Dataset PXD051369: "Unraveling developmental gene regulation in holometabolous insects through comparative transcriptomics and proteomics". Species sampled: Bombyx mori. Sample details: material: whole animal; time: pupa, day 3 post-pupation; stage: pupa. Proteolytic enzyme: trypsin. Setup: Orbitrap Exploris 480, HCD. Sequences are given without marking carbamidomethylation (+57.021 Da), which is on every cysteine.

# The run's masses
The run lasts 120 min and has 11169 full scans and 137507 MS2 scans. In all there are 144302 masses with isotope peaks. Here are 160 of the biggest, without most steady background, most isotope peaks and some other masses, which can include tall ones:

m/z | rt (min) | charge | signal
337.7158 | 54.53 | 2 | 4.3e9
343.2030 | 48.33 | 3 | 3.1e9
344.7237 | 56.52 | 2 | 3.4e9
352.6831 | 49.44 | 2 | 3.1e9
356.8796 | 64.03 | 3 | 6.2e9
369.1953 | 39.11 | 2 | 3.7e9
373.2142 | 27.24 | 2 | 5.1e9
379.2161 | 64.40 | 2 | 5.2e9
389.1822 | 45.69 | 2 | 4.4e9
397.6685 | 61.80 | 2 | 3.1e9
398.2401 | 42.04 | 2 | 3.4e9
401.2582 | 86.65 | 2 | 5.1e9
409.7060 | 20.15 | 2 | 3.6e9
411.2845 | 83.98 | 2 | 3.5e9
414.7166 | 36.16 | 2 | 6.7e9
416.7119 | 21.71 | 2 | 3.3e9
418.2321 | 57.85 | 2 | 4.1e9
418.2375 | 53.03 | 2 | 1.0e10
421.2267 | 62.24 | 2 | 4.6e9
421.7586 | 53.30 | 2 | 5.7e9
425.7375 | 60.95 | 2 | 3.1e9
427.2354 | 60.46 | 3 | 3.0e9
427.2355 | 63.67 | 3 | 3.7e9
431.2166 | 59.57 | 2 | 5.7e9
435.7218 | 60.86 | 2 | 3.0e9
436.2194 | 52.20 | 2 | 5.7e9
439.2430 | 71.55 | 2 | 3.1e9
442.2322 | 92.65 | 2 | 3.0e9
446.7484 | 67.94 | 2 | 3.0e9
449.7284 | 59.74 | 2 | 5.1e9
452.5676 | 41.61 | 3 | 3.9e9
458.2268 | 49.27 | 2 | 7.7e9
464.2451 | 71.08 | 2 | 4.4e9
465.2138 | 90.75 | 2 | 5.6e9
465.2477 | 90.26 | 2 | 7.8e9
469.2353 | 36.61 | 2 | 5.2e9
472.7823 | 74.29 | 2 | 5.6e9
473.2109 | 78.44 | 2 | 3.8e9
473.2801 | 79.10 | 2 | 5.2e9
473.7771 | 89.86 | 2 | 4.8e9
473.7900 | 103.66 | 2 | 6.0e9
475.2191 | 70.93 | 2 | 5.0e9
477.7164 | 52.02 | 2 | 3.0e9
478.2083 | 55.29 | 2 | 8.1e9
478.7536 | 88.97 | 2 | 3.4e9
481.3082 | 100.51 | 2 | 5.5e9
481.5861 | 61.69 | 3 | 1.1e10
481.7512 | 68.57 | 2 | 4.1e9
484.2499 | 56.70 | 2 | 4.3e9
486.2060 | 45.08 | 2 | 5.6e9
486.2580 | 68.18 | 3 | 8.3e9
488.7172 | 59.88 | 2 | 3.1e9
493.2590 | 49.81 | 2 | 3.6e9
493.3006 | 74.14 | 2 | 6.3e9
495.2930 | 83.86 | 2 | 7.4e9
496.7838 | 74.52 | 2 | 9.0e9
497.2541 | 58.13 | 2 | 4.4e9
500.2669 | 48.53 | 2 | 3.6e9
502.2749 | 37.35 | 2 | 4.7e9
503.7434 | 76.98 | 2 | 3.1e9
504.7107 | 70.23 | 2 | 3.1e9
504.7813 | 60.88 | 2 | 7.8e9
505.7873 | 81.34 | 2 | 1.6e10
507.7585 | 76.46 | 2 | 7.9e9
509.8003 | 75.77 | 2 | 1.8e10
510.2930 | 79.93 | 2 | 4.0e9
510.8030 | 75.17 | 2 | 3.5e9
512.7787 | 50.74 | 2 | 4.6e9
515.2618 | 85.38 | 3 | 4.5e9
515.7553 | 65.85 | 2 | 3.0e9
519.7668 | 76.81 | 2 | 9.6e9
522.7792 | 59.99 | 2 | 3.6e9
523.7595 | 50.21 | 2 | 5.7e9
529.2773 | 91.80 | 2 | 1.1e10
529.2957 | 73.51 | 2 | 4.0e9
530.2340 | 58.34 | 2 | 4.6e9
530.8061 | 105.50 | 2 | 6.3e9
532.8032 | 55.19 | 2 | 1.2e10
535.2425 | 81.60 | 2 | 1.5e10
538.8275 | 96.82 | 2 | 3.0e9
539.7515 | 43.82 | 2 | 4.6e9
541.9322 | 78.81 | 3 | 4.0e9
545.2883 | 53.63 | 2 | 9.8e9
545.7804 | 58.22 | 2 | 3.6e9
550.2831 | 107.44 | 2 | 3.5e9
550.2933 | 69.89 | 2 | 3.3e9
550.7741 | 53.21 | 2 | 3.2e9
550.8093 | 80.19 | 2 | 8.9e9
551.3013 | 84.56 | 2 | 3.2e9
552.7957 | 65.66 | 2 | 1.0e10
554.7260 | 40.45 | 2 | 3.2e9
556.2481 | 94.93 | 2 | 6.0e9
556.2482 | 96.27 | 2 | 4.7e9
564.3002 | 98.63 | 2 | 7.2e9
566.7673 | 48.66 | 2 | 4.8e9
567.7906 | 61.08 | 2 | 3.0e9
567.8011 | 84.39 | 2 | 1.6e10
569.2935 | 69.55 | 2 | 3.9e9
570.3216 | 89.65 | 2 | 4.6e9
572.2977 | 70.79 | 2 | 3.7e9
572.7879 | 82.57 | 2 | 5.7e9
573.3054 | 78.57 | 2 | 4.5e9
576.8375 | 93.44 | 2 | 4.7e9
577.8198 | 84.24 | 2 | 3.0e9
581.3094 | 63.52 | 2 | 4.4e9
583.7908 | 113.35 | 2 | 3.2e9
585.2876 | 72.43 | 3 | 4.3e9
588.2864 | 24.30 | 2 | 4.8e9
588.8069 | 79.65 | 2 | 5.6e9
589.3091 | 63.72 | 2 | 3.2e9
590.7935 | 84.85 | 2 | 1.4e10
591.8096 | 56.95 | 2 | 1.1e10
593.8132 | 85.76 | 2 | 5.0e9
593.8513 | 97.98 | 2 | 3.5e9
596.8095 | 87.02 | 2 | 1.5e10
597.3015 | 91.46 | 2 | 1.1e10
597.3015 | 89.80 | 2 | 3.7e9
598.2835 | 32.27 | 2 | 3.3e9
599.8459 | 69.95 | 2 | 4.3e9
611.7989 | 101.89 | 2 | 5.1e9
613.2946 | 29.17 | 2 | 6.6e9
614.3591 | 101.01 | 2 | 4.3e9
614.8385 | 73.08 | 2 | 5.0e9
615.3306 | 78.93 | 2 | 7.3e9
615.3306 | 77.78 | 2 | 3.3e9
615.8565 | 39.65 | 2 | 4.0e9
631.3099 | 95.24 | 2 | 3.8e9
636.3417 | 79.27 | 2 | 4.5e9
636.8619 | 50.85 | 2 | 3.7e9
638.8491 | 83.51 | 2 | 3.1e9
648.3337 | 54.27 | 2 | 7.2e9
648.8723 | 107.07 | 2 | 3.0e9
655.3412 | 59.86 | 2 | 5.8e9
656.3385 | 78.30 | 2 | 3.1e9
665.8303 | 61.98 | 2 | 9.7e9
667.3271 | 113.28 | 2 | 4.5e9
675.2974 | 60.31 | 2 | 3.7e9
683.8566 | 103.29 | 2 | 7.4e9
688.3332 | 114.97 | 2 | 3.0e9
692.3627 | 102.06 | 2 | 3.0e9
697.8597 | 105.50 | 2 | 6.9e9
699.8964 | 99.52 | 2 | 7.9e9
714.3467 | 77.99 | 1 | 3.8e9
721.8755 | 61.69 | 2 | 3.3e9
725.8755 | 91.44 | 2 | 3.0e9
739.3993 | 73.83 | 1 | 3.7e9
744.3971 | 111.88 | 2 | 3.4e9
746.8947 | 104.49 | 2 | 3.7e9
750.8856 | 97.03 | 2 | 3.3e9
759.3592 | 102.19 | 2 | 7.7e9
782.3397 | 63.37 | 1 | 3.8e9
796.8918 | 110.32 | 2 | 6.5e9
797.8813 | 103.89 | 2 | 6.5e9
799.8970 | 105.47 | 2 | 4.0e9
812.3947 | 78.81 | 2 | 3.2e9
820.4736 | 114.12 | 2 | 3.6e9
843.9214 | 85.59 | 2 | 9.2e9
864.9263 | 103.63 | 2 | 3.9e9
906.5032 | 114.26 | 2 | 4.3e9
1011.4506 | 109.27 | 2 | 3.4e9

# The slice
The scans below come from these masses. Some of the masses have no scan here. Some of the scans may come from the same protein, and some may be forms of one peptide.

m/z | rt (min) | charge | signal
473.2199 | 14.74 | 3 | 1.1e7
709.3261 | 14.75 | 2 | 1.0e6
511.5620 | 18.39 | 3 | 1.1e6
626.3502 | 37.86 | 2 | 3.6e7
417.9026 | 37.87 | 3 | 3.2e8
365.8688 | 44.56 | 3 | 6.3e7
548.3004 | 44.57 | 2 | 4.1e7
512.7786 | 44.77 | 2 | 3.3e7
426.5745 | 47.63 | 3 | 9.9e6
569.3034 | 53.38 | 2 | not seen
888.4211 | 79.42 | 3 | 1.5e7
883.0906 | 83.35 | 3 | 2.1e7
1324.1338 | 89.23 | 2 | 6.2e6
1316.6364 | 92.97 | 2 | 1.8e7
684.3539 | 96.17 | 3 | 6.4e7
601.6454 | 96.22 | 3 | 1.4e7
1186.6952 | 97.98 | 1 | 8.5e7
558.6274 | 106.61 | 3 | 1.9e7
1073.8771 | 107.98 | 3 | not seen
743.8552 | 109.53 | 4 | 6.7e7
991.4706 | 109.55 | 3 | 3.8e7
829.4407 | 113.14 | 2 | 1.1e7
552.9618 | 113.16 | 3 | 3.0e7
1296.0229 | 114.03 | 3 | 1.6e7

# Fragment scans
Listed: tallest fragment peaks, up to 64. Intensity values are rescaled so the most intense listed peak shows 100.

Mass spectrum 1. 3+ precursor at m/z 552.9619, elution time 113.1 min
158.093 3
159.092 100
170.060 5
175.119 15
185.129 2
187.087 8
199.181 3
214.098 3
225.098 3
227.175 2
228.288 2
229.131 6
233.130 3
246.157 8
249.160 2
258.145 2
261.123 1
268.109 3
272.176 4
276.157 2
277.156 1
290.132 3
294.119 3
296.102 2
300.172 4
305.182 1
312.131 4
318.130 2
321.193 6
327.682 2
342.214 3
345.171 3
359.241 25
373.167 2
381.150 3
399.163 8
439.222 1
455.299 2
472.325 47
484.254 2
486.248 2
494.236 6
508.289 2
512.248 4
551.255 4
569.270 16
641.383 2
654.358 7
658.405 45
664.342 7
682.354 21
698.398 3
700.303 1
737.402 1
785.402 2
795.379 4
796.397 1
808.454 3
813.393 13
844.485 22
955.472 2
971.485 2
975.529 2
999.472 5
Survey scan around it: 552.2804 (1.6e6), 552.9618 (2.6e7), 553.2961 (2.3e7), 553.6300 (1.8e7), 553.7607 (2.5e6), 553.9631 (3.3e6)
Annotated peaks: 175.119 is y1; 246.157 is y2; 359.241 is y3; 472.325 is y4; 658.405 is y5; 844.485 is y6; 975.529 is y7; 312.131 is b3; 399.163 is b4; 512.248 is b5; 569.270 is b6; 682.354 is b7; 813.393 is b8; 999.472 is b9; 158.093 is y1-NH3; 229.131 is y2-NH3; 342.214 is y3-NH3; 455.299 is y4-NH3; 641.383 is y5-NH3; 321.193 is y5-NH3++; 294.119 is b3-H2O; 381.150 is b4-H2O; 494.236 is b5-H2O; 551.255 is b6-H2O; 664.342 is b7-H2O; 795.379 is b8-H2O; 484.254 is a5; 654.358 is a7; 785.402 is a8; 971.485 is a9; 185.129 is LA internal; 199.181 is LL-CO internal; 225.098 is SH internal; 227.175 is LL internal; 258.145 is SIG internal; 272.176 is WL-CO internal; 290.132 is MW-CO internal; 300.172 is WL internal; 318.130 is MW internal; 345.171 is WW-CO internal; 373.167 is WW internal; 486.248 is WWL internal; 159.092 is W immonium
Candidates:
1. SSHSIGLMWWLLAR (0.99)

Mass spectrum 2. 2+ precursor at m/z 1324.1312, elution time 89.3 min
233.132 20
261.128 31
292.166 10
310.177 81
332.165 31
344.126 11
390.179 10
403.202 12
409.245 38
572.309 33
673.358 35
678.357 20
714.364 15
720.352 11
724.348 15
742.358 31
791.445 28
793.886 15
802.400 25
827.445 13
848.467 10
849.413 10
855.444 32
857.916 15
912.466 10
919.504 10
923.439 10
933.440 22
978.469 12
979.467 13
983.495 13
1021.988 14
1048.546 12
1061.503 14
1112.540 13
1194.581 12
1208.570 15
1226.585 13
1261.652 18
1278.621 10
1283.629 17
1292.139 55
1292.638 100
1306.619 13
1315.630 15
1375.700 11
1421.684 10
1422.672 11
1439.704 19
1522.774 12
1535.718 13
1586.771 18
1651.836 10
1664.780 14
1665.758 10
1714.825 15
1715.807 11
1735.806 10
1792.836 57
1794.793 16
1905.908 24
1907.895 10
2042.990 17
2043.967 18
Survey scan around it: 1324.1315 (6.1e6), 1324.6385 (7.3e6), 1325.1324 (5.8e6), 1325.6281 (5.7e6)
Annotated peaks: 310.177 is y2; 409.245 is y3; 572.309 is y4; 673.358 is y5; 802.400 is y6; 933.440 is y7; 1061.503 is y8; 1208.570 is y9; 1421.684 is y11; 1535.718 is y12; 1664.780 is y13; 1735.806 is y14; 1792.836 is y15; 1905.908 is y16; 1021.988 is y17++; 261.128 is b2; 332.165 is b3; 403.202 is b4; 742.358 is b7; 855.444 is b8; 912.466 is b9; 983.495 is b10; 1112.540 is b11; 1226.585 is b12; 1439.704 is b14; 720.352 is b14++; 1586.771 is b15; 793.886 is b15++; 1714.825 is b16; 857.916 is b16++; 923.439 is b17++; 292.166 is y2-H2O; 678.357 is b7-CH4SO; 724.348 is b7-H2O; 791.445 is b8-CH4SO; 848.467 is b9-CH4SO; 919.504 is b10-CH4SO; 1048.546 is b11-CH4SO; 1261.652 is b13-CH4SO; 1375.700 is b14-CH4SO; 1422.672 is b14-NH3; 1522.774 is b15-CH4SO; 233.132 is a2; 714.364 is a7; 827.445 is a8; 1292.139 is precursor-CH4SO++; 1315.630 is precursor-NH3++; 390.179 is NFQ internal; 1292.638 is precursor-CH4SO++ M+1
Candidates:
1. M(+15.99)LAATTHLGAENVNFQMETYVYK (0.99)

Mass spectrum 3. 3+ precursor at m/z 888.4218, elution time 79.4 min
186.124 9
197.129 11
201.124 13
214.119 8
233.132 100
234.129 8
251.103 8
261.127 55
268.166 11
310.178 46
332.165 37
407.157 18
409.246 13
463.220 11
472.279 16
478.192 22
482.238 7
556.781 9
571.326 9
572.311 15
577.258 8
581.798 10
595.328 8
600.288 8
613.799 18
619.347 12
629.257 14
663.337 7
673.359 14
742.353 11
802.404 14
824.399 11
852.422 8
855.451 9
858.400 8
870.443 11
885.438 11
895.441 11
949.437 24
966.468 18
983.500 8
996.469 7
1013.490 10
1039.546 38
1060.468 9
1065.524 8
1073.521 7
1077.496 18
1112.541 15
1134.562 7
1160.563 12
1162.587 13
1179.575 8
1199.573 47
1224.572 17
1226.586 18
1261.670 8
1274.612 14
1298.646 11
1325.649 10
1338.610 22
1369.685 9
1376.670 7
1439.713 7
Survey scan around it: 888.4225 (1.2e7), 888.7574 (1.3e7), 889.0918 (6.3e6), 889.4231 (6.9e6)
Against scan 2, the neutral mass is about 16.00 Da heavier. Recurring here: that scan's b11, b12, b14, y2, y3, y4, y5 and y6. Shifted by that mass: scan 2's y7 to 949.437, y8 to 1077.496, y9 to 1224.572.
Annotated peaks: 310.178 is y2; 409.246 is y3; 572.311 is y4; 673.359 is y5; 802.404 is y6; 949.437 is y7; 1077.496 is y8; 1224.572 is y9; 1338.610 is y10; 261.127 is b2; 332.165 is b3; 742.353 is b7; 855.451 is b8; 983.500 is b10; 1112.541 is b11; 556.781 is b11++; 1226.586 is b12; 613.799 is b12++; 1325.649 is b13; 663.337 is b13++; 1439.713 is b14; 885.438 is y7-CH4SO; 1060.468 is y8-NH3; 1160.563 is y9-CH4SO; 1274.612 is y10-CH4SO; 197.129 is b2-CH4SO; 268.166 is b3-CH4SO; 1162.587 is b12-CH4SO; 233.132 is a2; 186.124 is NV-CO internal; 214.119 is NV internal
Candidates:
1. M(+15.99)LAATTHLGAENVNFQM(+15.99)ETYVYK (0.99)

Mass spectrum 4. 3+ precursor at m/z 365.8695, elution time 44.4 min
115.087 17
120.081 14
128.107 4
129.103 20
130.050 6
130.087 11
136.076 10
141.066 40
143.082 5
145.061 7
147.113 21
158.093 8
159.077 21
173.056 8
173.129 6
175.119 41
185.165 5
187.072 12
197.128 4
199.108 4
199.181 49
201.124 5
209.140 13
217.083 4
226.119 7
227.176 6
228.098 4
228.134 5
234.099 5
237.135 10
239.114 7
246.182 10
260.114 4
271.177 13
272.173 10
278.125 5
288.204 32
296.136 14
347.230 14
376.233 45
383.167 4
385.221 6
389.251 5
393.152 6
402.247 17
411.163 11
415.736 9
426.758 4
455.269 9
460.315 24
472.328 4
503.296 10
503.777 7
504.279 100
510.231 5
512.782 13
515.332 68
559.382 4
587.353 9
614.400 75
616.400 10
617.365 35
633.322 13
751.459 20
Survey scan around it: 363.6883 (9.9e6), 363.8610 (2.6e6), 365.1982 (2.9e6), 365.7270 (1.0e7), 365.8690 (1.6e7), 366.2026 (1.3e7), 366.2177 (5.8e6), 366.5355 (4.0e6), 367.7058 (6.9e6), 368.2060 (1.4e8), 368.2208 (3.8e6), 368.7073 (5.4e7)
Annotated peaks: 175.119 is y1; 288.204 is y2; 402.247 is y3; 515.332 is y4; 614.400 is y5; 751.459 is y6; 376.233 is y6++; 426.758 is y7++; 455.269 is y8++; 512.782 is y9++; 187.072 is b2; 158.093 is y1-NH3; 271.177 is y2-NH3; 385.221 is y3-NH3; 503.777 is y9-H2O++; 159.077 is a2; 278.125 is GTH-H2O internal; 296.136 is GTH internal; 411.163 is DGTH internal
Candidates:
1. ADGTHVINLR (0.99)

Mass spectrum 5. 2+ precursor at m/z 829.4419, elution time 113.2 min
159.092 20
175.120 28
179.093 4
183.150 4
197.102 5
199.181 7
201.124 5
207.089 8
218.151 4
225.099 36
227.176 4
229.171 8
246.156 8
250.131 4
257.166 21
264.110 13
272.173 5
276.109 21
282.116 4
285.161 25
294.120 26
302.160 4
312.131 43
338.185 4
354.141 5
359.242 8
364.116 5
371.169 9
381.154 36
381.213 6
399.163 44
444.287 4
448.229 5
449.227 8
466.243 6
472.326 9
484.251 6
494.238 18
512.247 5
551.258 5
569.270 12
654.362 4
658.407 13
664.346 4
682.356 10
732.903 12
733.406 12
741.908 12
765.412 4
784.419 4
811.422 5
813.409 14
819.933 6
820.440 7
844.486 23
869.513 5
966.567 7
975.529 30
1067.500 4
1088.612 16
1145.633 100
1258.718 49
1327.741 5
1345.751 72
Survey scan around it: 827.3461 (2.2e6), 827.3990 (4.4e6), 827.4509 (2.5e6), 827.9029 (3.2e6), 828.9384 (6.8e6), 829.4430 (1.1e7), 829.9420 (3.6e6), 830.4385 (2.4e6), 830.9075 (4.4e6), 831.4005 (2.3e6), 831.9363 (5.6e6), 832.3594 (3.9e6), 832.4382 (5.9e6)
Annotated peaks: 175.120 is y1; 246.156 is y2; 359.242 is y3; 472.326 is y4; 658.407 is y5; 844.486 is y6; 975.529 is y7; 1088.612 is y8; 1145.633 is y9; 1258.718 is y10; 1345.751 is y11; 741.908 is y12++; 312.131 is b3; 399.163 is b4; 512.247 is b5; 569.270 is b6; 682.356 is b7; 1327.741 is y11-H2O; 732.903 is y12-H2O++; 294.120 is b3-H2O; 381.154 is b4-H2O; 494.238 is b5-H2O; 551.258 is b6-H2O; 664.346 is b7-H2O; 371.169 is a4; 484.251 is a5; 654.362 is a7; 819.933 is precursor-H2O++; 199.181 is LL-CO internal; 201.124 is SI internal; 207.089 is SH-H2O internal; 225.099 is SH internal; 227.176 is LL internal; 338.185 is HSI internal; 159.092 is W immonium; 733.406 is y12-H2O++ M+1; 820.440 is precursor-H2O++ M+1
Candidates:
1. SSHSIGLMWWLLAR as its M+1 isotope (0.99)

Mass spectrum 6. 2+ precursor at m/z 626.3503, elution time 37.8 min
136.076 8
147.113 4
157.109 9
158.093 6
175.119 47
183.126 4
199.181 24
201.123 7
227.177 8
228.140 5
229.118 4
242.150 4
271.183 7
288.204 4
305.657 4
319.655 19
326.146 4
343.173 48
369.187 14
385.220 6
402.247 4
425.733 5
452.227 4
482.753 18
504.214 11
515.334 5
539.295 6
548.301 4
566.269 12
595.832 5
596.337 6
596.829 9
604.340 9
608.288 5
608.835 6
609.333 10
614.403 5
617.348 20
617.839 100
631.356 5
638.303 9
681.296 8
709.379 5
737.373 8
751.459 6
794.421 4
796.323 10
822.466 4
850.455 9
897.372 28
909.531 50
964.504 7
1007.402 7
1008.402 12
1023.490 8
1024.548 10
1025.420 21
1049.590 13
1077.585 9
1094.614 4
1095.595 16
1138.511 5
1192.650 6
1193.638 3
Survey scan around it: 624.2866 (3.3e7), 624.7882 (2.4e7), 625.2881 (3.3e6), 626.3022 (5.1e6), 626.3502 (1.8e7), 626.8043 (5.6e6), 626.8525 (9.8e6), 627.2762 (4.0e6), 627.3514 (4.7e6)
Relative to scan 4, this peptide measures about 156.10 Da heavier. The peaks in common include scan 4's y1, y2, y3, y4, y5 and y6. Shifted by that mass: scan 4's b2 to 343.173 (b3 here).
Annotated peaks: 175.119 is y1; 288.204 is y2; 402.247 is y3; 515.334 is y4; 614.403 is y5; 751.459 is y6; 909.531 is y8; 1024.548 is y9; 1095.595 is y10; 548.301 is y10++; 343.173 is b3; 638.303 is b6; 319.655 is b6++; 737.373 is b7; 369.187 is b7++; 850.455 is b8; 425.733 is b8++; 964.504 is b9; 482.753 is b9++; 1077.585 is b10; 539.295 is b10++; 157.109 is y1-H2O; 158.093 is y1-NH3; 385.220 is y3-NH3; 326.146 is b3-NH3; 709.379 is a7; 822.466 is a8; 1049.590 is a10; 617.348 is precursor-H2O++; 617.839 is precursor-NH3++
Candidates:
1. RADGTHVINLR (0.99)

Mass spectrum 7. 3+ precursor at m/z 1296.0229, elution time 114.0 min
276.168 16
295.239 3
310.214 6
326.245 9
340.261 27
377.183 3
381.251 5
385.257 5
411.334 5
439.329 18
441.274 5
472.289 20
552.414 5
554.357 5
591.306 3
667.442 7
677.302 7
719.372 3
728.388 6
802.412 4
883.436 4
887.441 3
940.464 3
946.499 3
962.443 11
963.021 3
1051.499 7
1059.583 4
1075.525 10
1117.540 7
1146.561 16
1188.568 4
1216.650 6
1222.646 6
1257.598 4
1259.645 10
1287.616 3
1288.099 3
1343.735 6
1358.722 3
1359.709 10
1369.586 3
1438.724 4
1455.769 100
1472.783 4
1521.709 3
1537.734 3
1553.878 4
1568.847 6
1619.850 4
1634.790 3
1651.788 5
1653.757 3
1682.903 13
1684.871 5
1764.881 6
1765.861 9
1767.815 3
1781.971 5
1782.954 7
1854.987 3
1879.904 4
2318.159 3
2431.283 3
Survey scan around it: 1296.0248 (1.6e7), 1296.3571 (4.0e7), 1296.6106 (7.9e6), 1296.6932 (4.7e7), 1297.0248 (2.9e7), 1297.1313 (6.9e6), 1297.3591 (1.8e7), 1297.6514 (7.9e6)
Annotated peaks: 385.257 is y3; 472.289 is y4; 802.412 is y7; 962.443 is y8; 1075.525 is y9; 1146.561 is y10; 1259.645 is y11; 1358.722 is y12; 1455.769 is y13; 728.388 is y13++; 1568.847 is y14; 1682.903 is y15; 1781.971 is y16; 340.261 is b3; 439.329 is b4; 552.414 is b5; 667.442 is b6; 1343.735 is b12; 1553.878 is b14; 1854.987 is b17; 2431.283 is b22; 411.334 is a4; 310.214 is IPV internal; 326.245 is LIV internal; 377.183 is YVN internal; 381.251 is PVIA internal; 441.274 is IVLD internal; 677.302 is PAQDHQ internal
Candidates:
1. LLIVLDPAQDHQPITEASYVNIPVIALCNTDSPLR (0.99)

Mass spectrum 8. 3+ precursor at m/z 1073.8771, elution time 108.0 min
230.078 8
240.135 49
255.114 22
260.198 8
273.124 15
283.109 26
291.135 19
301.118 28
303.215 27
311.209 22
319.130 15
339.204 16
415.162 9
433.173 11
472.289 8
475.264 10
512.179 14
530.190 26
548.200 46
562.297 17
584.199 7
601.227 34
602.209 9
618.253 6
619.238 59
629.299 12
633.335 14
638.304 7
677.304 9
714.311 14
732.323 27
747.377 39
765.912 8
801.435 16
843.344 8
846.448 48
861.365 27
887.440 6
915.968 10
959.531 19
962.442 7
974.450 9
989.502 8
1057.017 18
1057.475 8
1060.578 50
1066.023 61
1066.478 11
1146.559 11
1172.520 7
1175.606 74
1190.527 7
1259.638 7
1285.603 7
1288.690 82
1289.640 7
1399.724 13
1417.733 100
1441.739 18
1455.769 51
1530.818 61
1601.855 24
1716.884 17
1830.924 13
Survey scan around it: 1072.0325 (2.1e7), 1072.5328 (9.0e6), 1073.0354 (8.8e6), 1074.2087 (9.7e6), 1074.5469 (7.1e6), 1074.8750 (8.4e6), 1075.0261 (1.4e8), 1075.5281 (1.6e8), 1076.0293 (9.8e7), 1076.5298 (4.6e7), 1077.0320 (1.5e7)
Compared with scan 7, the neutral mass is about 666.44 Da lighter. Shared peaks include scan 7's y4, y8, y10, y11 and y13. Moved by the same mass: scan 7's b12 to 677.304 (b6 here), b14 to 887.440 (b8 here).
Annotated peaks: 472.289 is y4; 962.442 is y8; 1146.559 is y10; 1259.638 is y11; 1455.769 is y13; 677.304 is b6; 887.440 is b8; 638.304 is b12++; 629.299 is b12-H2O++
Candidates:
1. PAQDHQPITEASYVNIPVIALCNTDSPLR (0.90)

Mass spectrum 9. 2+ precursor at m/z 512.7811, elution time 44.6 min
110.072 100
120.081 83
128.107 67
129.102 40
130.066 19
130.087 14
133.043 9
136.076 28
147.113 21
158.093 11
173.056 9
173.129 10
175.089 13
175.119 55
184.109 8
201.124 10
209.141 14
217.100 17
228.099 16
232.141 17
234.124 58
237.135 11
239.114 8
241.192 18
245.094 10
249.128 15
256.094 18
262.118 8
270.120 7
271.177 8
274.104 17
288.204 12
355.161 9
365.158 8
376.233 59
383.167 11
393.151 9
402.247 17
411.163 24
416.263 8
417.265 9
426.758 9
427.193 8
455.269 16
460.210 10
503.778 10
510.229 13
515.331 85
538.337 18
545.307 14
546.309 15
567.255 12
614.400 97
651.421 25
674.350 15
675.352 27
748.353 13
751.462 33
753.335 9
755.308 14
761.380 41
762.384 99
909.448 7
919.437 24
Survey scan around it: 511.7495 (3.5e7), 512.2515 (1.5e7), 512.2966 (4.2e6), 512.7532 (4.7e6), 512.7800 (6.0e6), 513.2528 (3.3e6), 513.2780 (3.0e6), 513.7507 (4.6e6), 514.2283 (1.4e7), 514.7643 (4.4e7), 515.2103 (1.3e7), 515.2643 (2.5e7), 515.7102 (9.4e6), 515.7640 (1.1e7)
Relative to scan 4, this peptide measures about 71.04 Da lighter. The peaks in common include that scan's y2, y3, y4, y5, y6, y6++, y7++ and y8++.
Annotated peaks: 175.119 is y1; 288.204 is y2; 402.247 is y3; 515.331 is y4; 614.400 is y5; 751.462 is y6; 376.233 is y6++; 426.758 is y7++; 455.269 is y8++; 173.056 is b2; 274.104 is b3; 411.163 is b4; 510.229 is b5; 158.093 is y1-NH3; 271.177 is y2-NH3; 256.094 is b3-H2O; 393.151 is b4-H2O; 383.167 is a4; 503.778 is precursor-H2O++; 110.072 is H immonium
Candidates:
1. DGTHVINLR (0.99)

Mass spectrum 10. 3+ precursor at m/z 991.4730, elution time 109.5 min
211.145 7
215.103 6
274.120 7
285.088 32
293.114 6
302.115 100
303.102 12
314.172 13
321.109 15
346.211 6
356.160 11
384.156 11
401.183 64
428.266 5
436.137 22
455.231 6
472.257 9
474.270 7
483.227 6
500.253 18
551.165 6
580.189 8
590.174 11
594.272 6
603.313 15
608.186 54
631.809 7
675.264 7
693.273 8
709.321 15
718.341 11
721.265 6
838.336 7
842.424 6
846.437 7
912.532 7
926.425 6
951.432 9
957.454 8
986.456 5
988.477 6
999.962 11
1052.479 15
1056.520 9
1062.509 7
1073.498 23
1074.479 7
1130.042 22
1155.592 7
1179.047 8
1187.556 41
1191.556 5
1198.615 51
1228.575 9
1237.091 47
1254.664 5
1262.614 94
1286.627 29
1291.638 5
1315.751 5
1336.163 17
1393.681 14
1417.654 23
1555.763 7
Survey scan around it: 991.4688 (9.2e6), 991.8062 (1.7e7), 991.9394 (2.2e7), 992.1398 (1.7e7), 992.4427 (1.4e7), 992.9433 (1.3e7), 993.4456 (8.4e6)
Annotated peaks: 346.211 is y3; 474.270 is y4; 603.313 is y5; 718.341 is y6; 846.437 is y7; 1062.509 is y9; 1191.556 is y10; 1417.654 is y12; 709.321 is y12++; 926.425 is y15++; 999.962 is y16++; 1073.498 is y17++; 1130.042 is y18++; 1187.556 is y19++; 1237.091 is y20++; 1286.627 is y21++; 1336.163 is y22++; 1393.681 is y23++; 302.115 is b2; 401.183 is b3; 500.253 is b4; 1555.763 is b12; 957.454 is y8-H2O; 1179.047 is y19-NH3++; 1228.575 is y20-NH3++; 274.120 is a2; 472.257 is a4; 215.103 is DV internal; 314.172 is DVV internal
Candidates:
1. WDVVVDLFFYRDPEESEKDEQQAK (0.99)

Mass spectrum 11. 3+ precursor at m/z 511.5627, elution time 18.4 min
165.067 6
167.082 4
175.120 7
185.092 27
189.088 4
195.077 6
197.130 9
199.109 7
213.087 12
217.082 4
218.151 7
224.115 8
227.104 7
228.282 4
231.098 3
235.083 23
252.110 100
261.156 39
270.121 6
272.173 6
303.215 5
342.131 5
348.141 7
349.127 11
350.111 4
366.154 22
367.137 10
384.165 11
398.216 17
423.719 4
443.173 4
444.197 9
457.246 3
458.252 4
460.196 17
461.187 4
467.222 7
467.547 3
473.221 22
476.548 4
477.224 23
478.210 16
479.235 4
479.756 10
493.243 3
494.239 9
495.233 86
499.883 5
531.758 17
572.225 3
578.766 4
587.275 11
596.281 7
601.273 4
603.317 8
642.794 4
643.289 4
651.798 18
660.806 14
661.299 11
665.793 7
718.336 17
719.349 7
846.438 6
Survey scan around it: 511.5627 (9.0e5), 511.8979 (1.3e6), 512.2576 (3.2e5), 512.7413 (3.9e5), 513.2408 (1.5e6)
Against scan 10, this peptide measures about 1439.73 Da lighter. The peaks in common include scan 10's y5, y6 and y7.
Annotated peaks: 218.151 is y2; 603.317 is y5; 718.336 is y6; 846.438 is y7; 423.719 is y7++; 531.758 is y9++; 596.281 is y10++; 660.806 is y11++; 473.221 is y12+++; 213.087 is b2; 342.131 is b3; 457.246 is y4-NH3; 479.235 is y8-H2O++; 587.275 is y10-H2O++; 651.798 is y11-H2O++; 195.077 is b2-H2O; 185.092 is a2; 572.225 is PEESE internal
Candidates:
1. DPEESEKDEQQAK (0.99)

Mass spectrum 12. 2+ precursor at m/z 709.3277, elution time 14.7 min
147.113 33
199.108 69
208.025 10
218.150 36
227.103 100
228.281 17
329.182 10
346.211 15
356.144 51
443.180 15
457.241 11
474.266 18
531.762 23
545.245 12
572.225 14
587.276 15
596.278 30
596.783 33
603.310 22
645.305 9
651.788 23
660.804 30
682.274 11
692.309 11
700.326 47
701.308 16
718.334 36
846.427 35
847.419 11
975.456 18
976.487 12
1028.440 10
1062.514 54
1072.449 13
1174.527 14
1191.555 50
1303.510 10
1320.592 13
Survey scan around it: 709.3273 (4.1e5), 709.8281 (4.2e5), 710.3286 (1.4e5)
Compared with scan 11, the neutral mass is about 115.03 Da lighter. Shared peaks include scan 11's y2, y5, y6, y7, y9++, y10++ and y11++. Shifted by that mass: scan 11's b3 to 227.103 (b2 here).
Annotated peaks: 147.113 is y1; 218.150 is y2; 346.211 is y3; 474.266 is y4; 603.310 is y5; 718.334 is y6; 846.427 is y7; 975.456 is y8; 1062.514 is y9; 531.762 is y9++; 1191.555 is y10; 596.278 is y10++; 1320.592 is y11; 660.804 is y11++; 227.103 is b2; 356.144 is b3; 443.180 is b4; 572.225 is b5; 700.326 is b6; 1072.449 is b9; 329.182 is y3-NH3; 457.241 is y4-NH3; 701.308 is y6-NH3; 1174.527 is y10-NH3; 587.276 is y10-H2O++; 651.788 is y11-H2O++; 199.108 is a2; 596.783 is y10++ M+1
Candidates:
1. PEESEKDEQQAK (0.99)

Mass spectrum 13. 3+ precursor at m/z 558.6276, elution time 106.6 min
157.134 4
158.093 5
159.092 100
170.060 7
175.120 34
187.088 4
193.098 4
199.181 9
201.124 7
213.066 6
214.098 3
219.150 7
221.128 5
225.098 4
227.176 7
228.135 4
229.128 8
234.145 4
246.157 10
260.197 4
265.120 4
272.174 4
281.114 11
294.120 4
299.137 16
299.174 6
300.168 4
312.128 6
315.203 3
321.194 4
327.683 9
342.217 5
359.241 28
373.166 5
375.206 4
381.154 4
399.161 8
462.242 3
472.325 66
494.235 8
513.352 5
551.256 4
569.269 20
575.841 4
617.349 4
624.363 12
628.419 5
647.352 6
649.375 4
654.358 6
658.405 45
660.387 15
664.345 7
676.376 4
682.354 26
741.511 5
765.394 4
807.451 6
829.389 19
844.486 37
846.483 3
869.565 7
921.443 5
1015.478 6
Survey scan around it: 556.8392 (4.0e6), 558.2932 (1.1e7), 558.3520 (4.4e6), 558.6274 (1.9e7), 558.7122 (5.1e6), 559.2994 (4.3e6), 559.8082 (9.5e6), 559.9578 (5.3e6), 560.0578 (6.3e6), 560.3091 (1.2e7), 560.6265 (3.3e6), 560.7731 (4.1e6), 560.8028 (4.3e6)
Annotated peaks: 175.120 is y1; 246.157 is y2; 359.241 is y3; 472.325 is y4; 658.405 is y5; 844.486 is y6; 312.128 is b3; 399.161 is b4; 569.269 is b6; 682.354 is b7; 829.389 is b8; 1015.478 is b9; 158.093 is y1-NH3; 229.128 is y2-NH3; 342.217 is y3-NH3; 321.194 is y5-NH3++; 294.120 is b3-H2O; 381.154 is b4-H2O; 494.235 is b5-H2O; 551.256 is b6-H2O; 664.345 is b7-H2O; 765.394 is b8-CH4SO; 654.358 is a7; 199.181 is LL-CO internal; 201.124 is SI internal; 225.098 is SH internal; 227.176 is LL internal; 373.166 is WW internal; 159.092 is W immonium
Candidates:
1. SSHSIGLM(+15.99)WWLLAR as its M+1 isotope (0.99)

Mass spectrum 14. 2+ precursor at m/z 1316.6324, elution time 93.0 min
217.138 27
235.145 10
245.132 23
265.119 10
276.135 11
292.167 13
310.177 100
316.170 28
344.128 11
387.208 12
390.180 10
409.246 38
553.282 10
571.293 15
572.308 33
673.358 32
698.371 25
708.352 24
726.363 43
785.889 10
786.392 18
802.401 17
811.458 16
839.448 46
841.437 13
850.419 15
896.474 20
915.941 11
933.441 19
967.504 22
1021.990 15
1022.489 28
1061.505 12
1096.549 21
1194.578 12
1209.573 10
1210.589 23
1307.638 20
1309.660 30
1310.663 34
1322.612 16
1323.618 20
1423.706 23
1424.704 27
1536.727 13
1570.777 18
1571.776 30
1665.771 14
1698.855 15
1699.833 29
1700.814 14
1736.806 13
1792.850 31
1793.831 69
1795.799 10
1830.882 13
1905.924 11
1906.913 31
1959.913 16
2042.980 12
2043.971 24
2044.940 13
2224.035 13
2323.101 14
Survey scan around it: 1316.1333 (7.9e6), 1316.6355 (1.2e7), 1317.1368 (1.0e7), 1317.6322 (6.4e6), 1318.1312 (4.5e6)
Annotated peaks: 310.177 is y2; 409.246 is y3; 572.308 is y4; 673.358 is y5; 802.401 is y6; 933.441 is y7; 1061.505 is y8; 1323.618 is y10; 1536.727 is y12; 1665.771 is y13; 1736.806 is y14; 1793.831 is y15; 1906.913 is y16; 2043.971 is y17; 1022.489 is y17++; 1194.578 is y21++; 245.132 is b2; 316.170 is b3; 387.208 is b4; 726.363 is b7; 839.448 is b8; 896.474 is b9; 967.504 is b10; 1096.549 is b11; 1210.589 is b12; 1309.660 is b13; 1424.704 is b14; 1571.776 is b15; 786.392 is b15++; 1699.833 is b16; 850.419 is b16++; 1830.882 is b17; 915.941 is b17++; 1959.913 is b18; 2224.035 is b20; 2323.101 is b21; 292.167 is y2-H2O; 571.293 is b6-H2O; 708.352 is b7-H2O; 2042.980 is b19-H2O; 1021.990 is b19-H2O++; 217.138 is a2; 698.371 is a7; 811.458 is a8; 1307.638 is precursor-H2O++; 265.119 is TY internal; 276.135 is FQ internal; 1310.663 is b13 M+1
Candidates:
1. MLAATTHLGAENVN(+0.98)FQMETYVYK (0.45)
2. MLAATTHLGAEN(+0.98)VNFQMETYVYK (0.05)
The fragments leave the site open.

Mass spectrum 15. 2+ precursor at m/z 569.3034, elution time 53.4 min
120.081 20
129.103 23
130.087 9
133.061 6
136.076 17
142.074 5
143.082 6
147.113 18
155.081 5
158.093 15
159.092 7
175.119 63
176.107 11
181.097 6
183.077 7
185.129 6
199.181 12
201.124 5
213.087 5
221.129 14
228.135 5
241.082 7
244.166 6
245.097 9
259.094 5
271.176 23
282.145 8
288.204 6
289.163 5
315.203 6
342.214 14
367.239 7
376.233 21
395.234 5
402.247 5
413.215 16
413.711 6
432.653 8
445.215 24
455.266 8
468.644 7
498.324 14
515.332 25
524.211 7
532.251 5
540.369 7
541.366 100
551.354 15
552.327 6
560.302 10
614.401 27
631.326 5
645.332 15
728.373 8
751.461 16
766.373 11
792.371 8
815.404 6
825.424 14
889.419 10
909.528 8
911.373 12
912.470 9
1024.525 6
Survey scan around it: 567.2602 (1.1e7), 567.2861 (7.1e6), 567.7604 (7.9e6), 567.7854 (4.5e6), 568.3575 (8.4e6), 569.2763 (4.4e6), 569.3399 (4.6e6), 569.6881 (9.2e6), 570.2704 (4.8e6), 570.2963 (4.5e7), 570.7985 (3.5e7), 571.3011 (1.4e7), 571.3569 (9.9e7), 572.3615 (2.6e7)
Against scan 4, this peptide measures about 42.01 Da heavier. Shared peaks include that scan's y1, y2, y3, y4, y5, y6, y6++ and y8++.
Annotated peaks: 175.119 is y1; 288.204 is y2; 402.247 is y3; 515.332 is y4; 614.401 is y5; 751.461 is y6; 376.233 is y6++; 909.528 is y8; 455.266 is y8++; 524.211 is b5; 158.093 is y1-NH3; 271.176 is y2-NH3; 560.302 is precursor-H2O++
Candidates:
1. (+42.01)-ADGTHVINLR (0.90)

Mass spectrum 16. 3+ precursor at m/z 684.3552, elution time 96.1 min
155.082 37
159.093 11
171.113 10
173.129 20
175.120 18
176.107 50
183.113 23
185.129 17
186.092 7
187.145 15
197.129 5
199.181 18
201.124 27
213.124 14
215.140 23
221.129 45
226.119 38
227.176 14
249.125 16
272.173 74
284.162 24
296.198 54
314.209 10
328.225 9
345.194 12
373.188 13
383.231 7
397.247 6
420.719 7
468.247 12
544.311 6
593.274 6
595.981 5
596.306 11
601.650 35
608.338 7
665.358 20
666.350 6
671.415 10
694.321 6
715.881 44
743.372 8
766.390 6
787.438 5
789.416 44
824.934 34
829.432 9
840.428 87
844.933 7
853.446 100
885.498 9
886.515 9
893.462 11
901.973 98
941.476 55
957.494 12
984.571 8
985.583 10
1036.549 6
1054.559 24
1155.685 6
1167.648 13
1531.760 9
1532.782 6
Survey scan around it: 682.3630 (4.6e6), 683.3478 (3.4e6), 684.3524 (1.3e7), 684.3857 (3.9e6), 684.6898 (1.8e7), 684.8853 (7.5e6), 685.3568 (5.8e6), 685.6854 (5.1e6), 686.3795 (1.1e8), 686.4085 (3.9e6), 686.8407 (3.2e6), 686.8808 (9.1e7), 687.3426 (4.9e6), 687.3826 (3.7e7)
Annotated peaks: 175.120 is y1; 272.173 is y2; 544.311 is y9++; 608.338 is y10++; 665.358 is y11++; 715.881 is y12++; 789.416 is y13++; 824.934 is y14++; 853.446 is y15++; 901.973 is y16++; 601.650 is y16+++; 249.125 is b2; 829.432 is y7-NH3; 957.494 is y8-NH3; 844.933 is y15-NH3++; 893.462 is y16-NH3++; 221.129 is a2; 226.119 is PGA internal; 373.188 is PGAF internal
Candidates:
1. FTPGAFTNQIQAAFREPR (0.99)
Probable co-eluting peptide: VTLLTPFQGYTK, charge 2, m/z 684.38; its peaks: 201.124 is b2; 314.209 is b3; 468.247 is y4; 596.306 is y5; 743.372 is y6; 840.428 is y7; 941.476 is y8; 1054.559 is y9; 1167.648 is y10

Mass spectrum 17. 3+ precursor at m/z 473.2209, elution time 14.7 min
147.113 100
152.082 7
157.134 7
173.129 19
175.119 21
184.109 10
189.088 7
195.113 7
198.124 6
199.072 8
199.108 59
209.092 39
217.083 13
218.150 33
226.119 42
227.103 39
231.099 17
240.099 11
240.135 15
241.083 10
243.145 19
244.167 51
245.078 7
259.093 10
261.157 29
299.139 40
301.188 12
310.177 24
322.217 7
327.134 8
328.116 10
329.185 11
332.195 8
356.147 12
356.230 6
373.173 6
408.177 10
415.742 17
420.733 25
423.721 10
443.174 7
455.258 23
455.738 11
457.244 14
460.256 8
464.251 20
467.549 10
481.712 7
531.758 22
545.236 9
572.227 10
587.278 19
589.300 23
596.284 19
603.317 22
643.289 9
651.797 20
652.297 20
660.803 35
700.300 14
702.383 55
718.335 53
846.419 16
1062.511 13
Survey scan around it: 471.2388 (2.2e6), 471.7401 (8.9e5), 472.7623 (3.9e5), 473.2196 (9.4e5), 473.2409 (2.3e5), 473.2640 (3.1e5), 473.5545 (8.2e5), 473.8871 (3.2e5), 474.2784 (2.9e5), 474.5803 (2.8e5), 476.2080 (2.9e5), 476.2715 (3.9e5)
The same neutral mass as scan 12, in a different charge state and at about the same time. The peaks in common include that scan's y2, y5, y6, y7, y9, y9++, y10++ and y11++.
Annotated peaks: 147.113 is y1; 218.150 is y2; 603.317 is y5; 718.335 is y6; 846.419 is y7; 423.721 is y7++; 1062.511 is y9; 531.758 is y9++; 596.284 is y10++; 660.803 is y11++; 227.103 is b2; 356.147 is b3; 443.174 is b4; 572.227 is b5; 408.177 is b7++; 329.185 is y3-NH3; 457.244 is y4-NH3; 587.278 is y10-H2O++; 651.797 is y11-H2O++; 652.297 is y11-NH3++; 209.092 is b2-H2O; 199.108 is a2; 467.549 is precursor-NH3+++; 189.088 is ES-CO internal; 199.072 is ES-H2O internal; 217.083 is ES internal; 231.099 is EE-CO internal; 241.083 is EE-H2O internal; 245.078 is DE internal; 259.093 is EE internal; 373.173 is EKD internal
Candidates:
1. PEESEKDEQQAK (0.99)

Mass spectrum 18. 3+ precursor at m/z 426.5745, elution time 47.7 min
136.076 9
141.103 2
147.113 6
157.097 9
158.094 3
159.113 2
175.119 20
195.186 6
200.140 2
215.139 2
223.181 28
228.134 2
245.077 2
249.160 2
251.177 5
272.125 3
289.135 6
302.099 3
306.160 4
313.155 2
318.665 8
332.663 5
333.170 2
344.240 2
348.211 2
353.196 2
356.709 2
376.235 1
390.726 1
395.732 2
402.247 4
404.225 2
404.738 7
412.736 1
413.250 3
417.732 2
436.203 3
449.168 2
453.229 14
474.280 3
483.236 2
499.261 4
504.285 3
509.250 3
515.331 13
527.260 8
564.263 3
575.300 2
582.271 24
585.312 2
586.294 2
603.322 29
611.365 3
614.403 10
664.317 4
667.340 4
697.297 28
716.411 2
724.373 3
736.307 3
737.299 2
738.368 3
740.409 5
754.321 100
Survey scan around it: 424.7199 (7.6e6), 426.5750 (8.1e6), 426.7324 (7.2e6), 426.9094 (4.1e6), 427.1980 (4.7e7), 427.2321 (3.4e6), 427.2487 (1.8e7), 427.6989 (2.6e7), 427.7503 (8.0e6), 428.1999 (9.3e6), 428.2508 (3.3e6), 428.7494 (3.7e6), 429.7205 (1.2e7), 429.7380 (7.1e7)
Compared with scan 6, the neutral mass is about 26.02 Da heavier. Recurring here: scan 6's y1, y3, y4 and y5. Shifted by that mass, divided by the ion's charge: scan 6's b6 to 664.317, b6++ to 332.663.
Annotated peaks: 175.119 is y1; 402.247 is y3; 515.331 is y4; 614.403 is y5; 376.235 is y6++; 527.260 is b5; 664.317 is b6; 332.663 is b6++; 158.094 is y1-NH3; 509.250 is b5-H2O; 499.261 is a5
Candidates:
1. (+26.02)-RADGTHVINLR (0.70)

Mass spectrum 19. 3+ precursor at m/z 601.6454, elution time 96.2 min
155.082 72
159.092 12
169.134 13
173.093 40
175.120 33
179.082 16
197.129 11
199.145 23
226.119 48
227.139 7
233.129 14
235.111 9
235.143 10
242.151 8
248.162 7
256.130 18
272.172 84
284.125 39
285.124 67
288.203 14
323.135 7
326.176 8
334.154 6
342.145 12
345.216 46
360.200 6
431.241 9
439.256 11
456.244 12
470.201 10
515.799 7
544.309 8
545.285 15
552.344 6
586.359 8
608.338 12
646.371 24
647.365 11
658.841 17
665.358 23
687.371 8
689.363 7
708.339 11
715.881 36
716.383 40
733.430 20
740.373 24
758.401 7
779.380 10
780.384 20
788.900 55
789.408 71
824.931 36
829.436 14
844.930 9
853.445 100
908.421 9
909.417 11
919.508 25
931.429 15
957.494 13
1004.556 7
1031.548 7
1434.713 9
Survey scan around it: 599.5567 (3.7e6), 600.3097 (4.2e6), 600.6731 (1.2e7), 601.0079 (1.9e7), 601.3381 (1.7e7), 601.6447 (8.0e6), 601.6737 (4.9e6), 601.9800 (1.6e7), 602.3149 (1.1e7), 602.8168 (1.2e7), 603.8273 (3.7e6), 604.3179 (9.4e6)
Compared with scan 16, the neutral mass is about 248.13 Da lighter. Shared peaks include scan 16's y2, y9++, y10++, y11++, y12++, y13++, y14++ and y15++.
Annotated peaks: 175.120 is y1; 272.172 is y2; 544.309 is y9++; 608.338 is y10++; 665.358 is y11++; 715.881 is y12++; 789.408 is y13++; 824.931 is y14++; 853.445 is y15++; 155.082 is b2; 226.119 is b3; 758.401 is y6-NH3; 844.930 is y15-NH3++; 242.151 is QI internal; 716.383 is y12++ M+1
Candidates:
1. PGAFTNQIQAAFREPR (0.90)

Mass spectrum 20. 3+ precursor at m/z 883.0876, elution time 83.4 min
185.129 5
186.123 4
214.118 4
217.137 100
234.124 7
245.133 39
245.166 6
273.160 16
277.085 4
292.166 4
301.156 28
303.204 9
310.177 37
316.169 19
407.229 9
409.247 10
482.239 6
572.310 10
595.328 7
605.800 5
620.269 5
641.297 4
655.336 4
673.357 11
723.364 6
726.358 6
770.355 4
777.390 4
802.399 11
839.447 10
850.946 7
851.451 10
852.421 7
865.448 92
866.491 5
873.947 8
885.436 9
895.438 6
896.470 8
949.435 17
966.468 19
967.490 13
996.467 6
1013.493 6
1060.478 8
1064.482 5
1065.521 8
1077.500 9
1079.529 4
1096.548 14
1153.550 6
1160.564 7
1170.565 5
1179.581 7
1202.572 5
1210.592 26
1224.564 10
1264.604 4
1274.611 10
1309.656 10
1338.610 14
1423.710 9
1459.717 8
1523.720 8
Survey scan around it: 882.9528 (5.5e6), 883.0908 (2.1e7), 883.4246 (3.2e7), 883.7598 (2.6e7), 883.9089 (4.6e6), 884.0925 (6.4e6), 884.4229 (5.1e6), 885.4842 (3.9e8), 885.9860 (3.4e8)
Same neutral mass as scan 2, at another charge, but 6 min earlier. A modification may sit on another residue here, which would move the fragments between the two sites. Recurring here: that scan's y2, y3, y4, y5 and y6.
Annotated peaks: 310.177 is y2; 409.247 is y3; 572.310 is y4; 673.357 is y5; 802.399 is y6; 949.435 is y7; 1077.500 is y8; 1224.564 is y9; 1338.610 is y10; 245.133 is b2; 316.169 is b3; 726.358 is b7; 839.447 is b8; 896.470 is b9; 1096.548 is b11; 1210.592 is b12; 605.800 is b12++; 1309.656 is b13; 655.336 is b13++; 1423.710 is b14; 292.166 is y2-H2O; 885.436 is y7-CH4SO; 1013.493 is y8-CH4SO; 1060.478 is y8-NH3; 1160.564 is y9-CH4SO; 1274.611 is y10-CH4SO; 217.137 is a2; 185.129 is LA internal; 186.123 is NV-CO internal; 214.118 is NV internal; 277.085 is M(+15.99)E internal
Candidates:
1. MLAATTHLGAENVNFQM(+15.99)ETYVYK (0.99)

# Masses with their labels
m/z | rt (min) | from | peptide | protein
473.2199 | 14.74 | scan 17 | PEESEKDEQQAK | Small ribosomal subunit protein uS2 (Q5UAP4)
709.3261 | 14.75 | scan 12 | PEESEKDEQQAK | Small ribosomal subunit protein uS2 (Q5UAP4)
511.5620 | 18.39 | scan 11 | DPEESEKDEQQAK | Small ribosomal subunit protein uS2 (Q5UAP4)
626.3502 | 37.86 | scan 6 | RADGTHVINLR | Small ribosomal subunit protein uS2 (Q5UAP4)
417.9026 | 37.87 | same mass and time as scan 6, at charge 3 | RADGTHVINLR | Small ribosomal subunit protein uS2 (Q5UAP4)
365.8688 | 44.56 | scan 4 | ADGTHVINLR | Small ribosomal subunit protein uS2 (Q5UAP4)
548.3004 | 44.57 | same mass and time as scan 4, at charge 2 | ADGTHVINLR | Small ribosomal subunit protein uS2 (Q5UAP4)
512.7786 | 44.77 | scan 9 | DGTHVINLR | Small ribosomal subunit protein uS2 (Q5UAP4)
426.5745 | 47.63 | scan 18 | (+26.02)-RADGTHVINLR (uncertain) | Small ribosomal subunit protein uS2 (Q5UAP4), if the peptide is right
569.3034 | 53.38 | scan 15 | (+42.01)-ADGTHVINLR | Small ribosomal subunit protein uS2 (Q5UAP4)
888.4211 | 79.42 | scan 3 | M(+15.99)LAATTHLGAENVNFQM(+15.99)ETYVYK | Small ribosomal subunit protein uS2 (Q5UAP4)
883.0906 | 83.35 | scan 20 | MLAATTHLGAENVNFQM(+15.99)ETYVYK | Small ribosomal subunit protein uS2 (Q5UAP4)
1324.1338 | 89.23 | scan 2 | M(+15.99)LAATTHLGAENVNFQMETYVYK | Small ribosomal subunit protein uS2 (Q5UAP4)
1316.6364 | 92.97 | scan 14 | MLAATTHLGAENVN(+0.98)FQMETYVYK (only a guess) | Small ribosomal subunit protein uS2 (Q5UAP4), if the peptide is right
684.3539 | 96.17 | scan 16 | FTPGAFTNQIQAAFREPR | Small ribosomal subunit protein uS2 (Q5UAP4)
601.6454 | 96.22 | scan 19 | PGAFTNQIQAAFREPR | Small ribosomal subunit protein uS2 (Q5UAP4)
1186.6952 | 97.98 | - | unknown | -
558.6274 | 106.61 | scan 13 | SSHSIGLM(+15.99)WWLLAR as its M+1 isotope | Small ribosomal subunit protein uS2 (Q5UAP4)
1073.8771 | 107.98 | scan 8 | PAQDHQPITEASYVNIPVIALCNTDSPLR | Small ribosomal subunit protein uS2 (Q5UAP4)
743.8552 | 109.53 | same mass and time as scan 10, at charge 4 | WDVVVDLFFYRDPEESEKDEQQAK | a variant or close relative of Small ribosomal subunit protein uS2 (Q5UAP4)
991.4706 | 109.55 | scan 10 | WDVVVDLFFYRDPEESEKDEQQAK | a variant or close relative of Small ribosomal subunit protein uS2 (Q5UAP4)
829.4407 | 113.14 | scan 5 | SSHSIGLMWWLLAR as its M+1 isotope | Small ribosomal subunit protein uS2 (Q5UAP4)
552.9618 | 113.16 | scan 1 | SSHSIGLMWWLLAR | Small ribosomal subunit protein uS2 (Q5UAP4)
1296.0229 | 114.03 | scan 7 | LLIVLDPAQDHQPITEASYVNIPVIALCNTDSPLR | Small ribosomal subunit protein uS2 (Q5UAP4)

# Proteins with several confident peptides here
- Scans 1, 2, 3, 4, 5, 6, 7, 8, 9, 10, 11, 12, 13, 15, 16, 17, 19 and 20: 12 peptides of Small ribosomal subunit protein uS2 (Q5UAP4) or of its close relatives. Scans 14 and 18 may belong here too.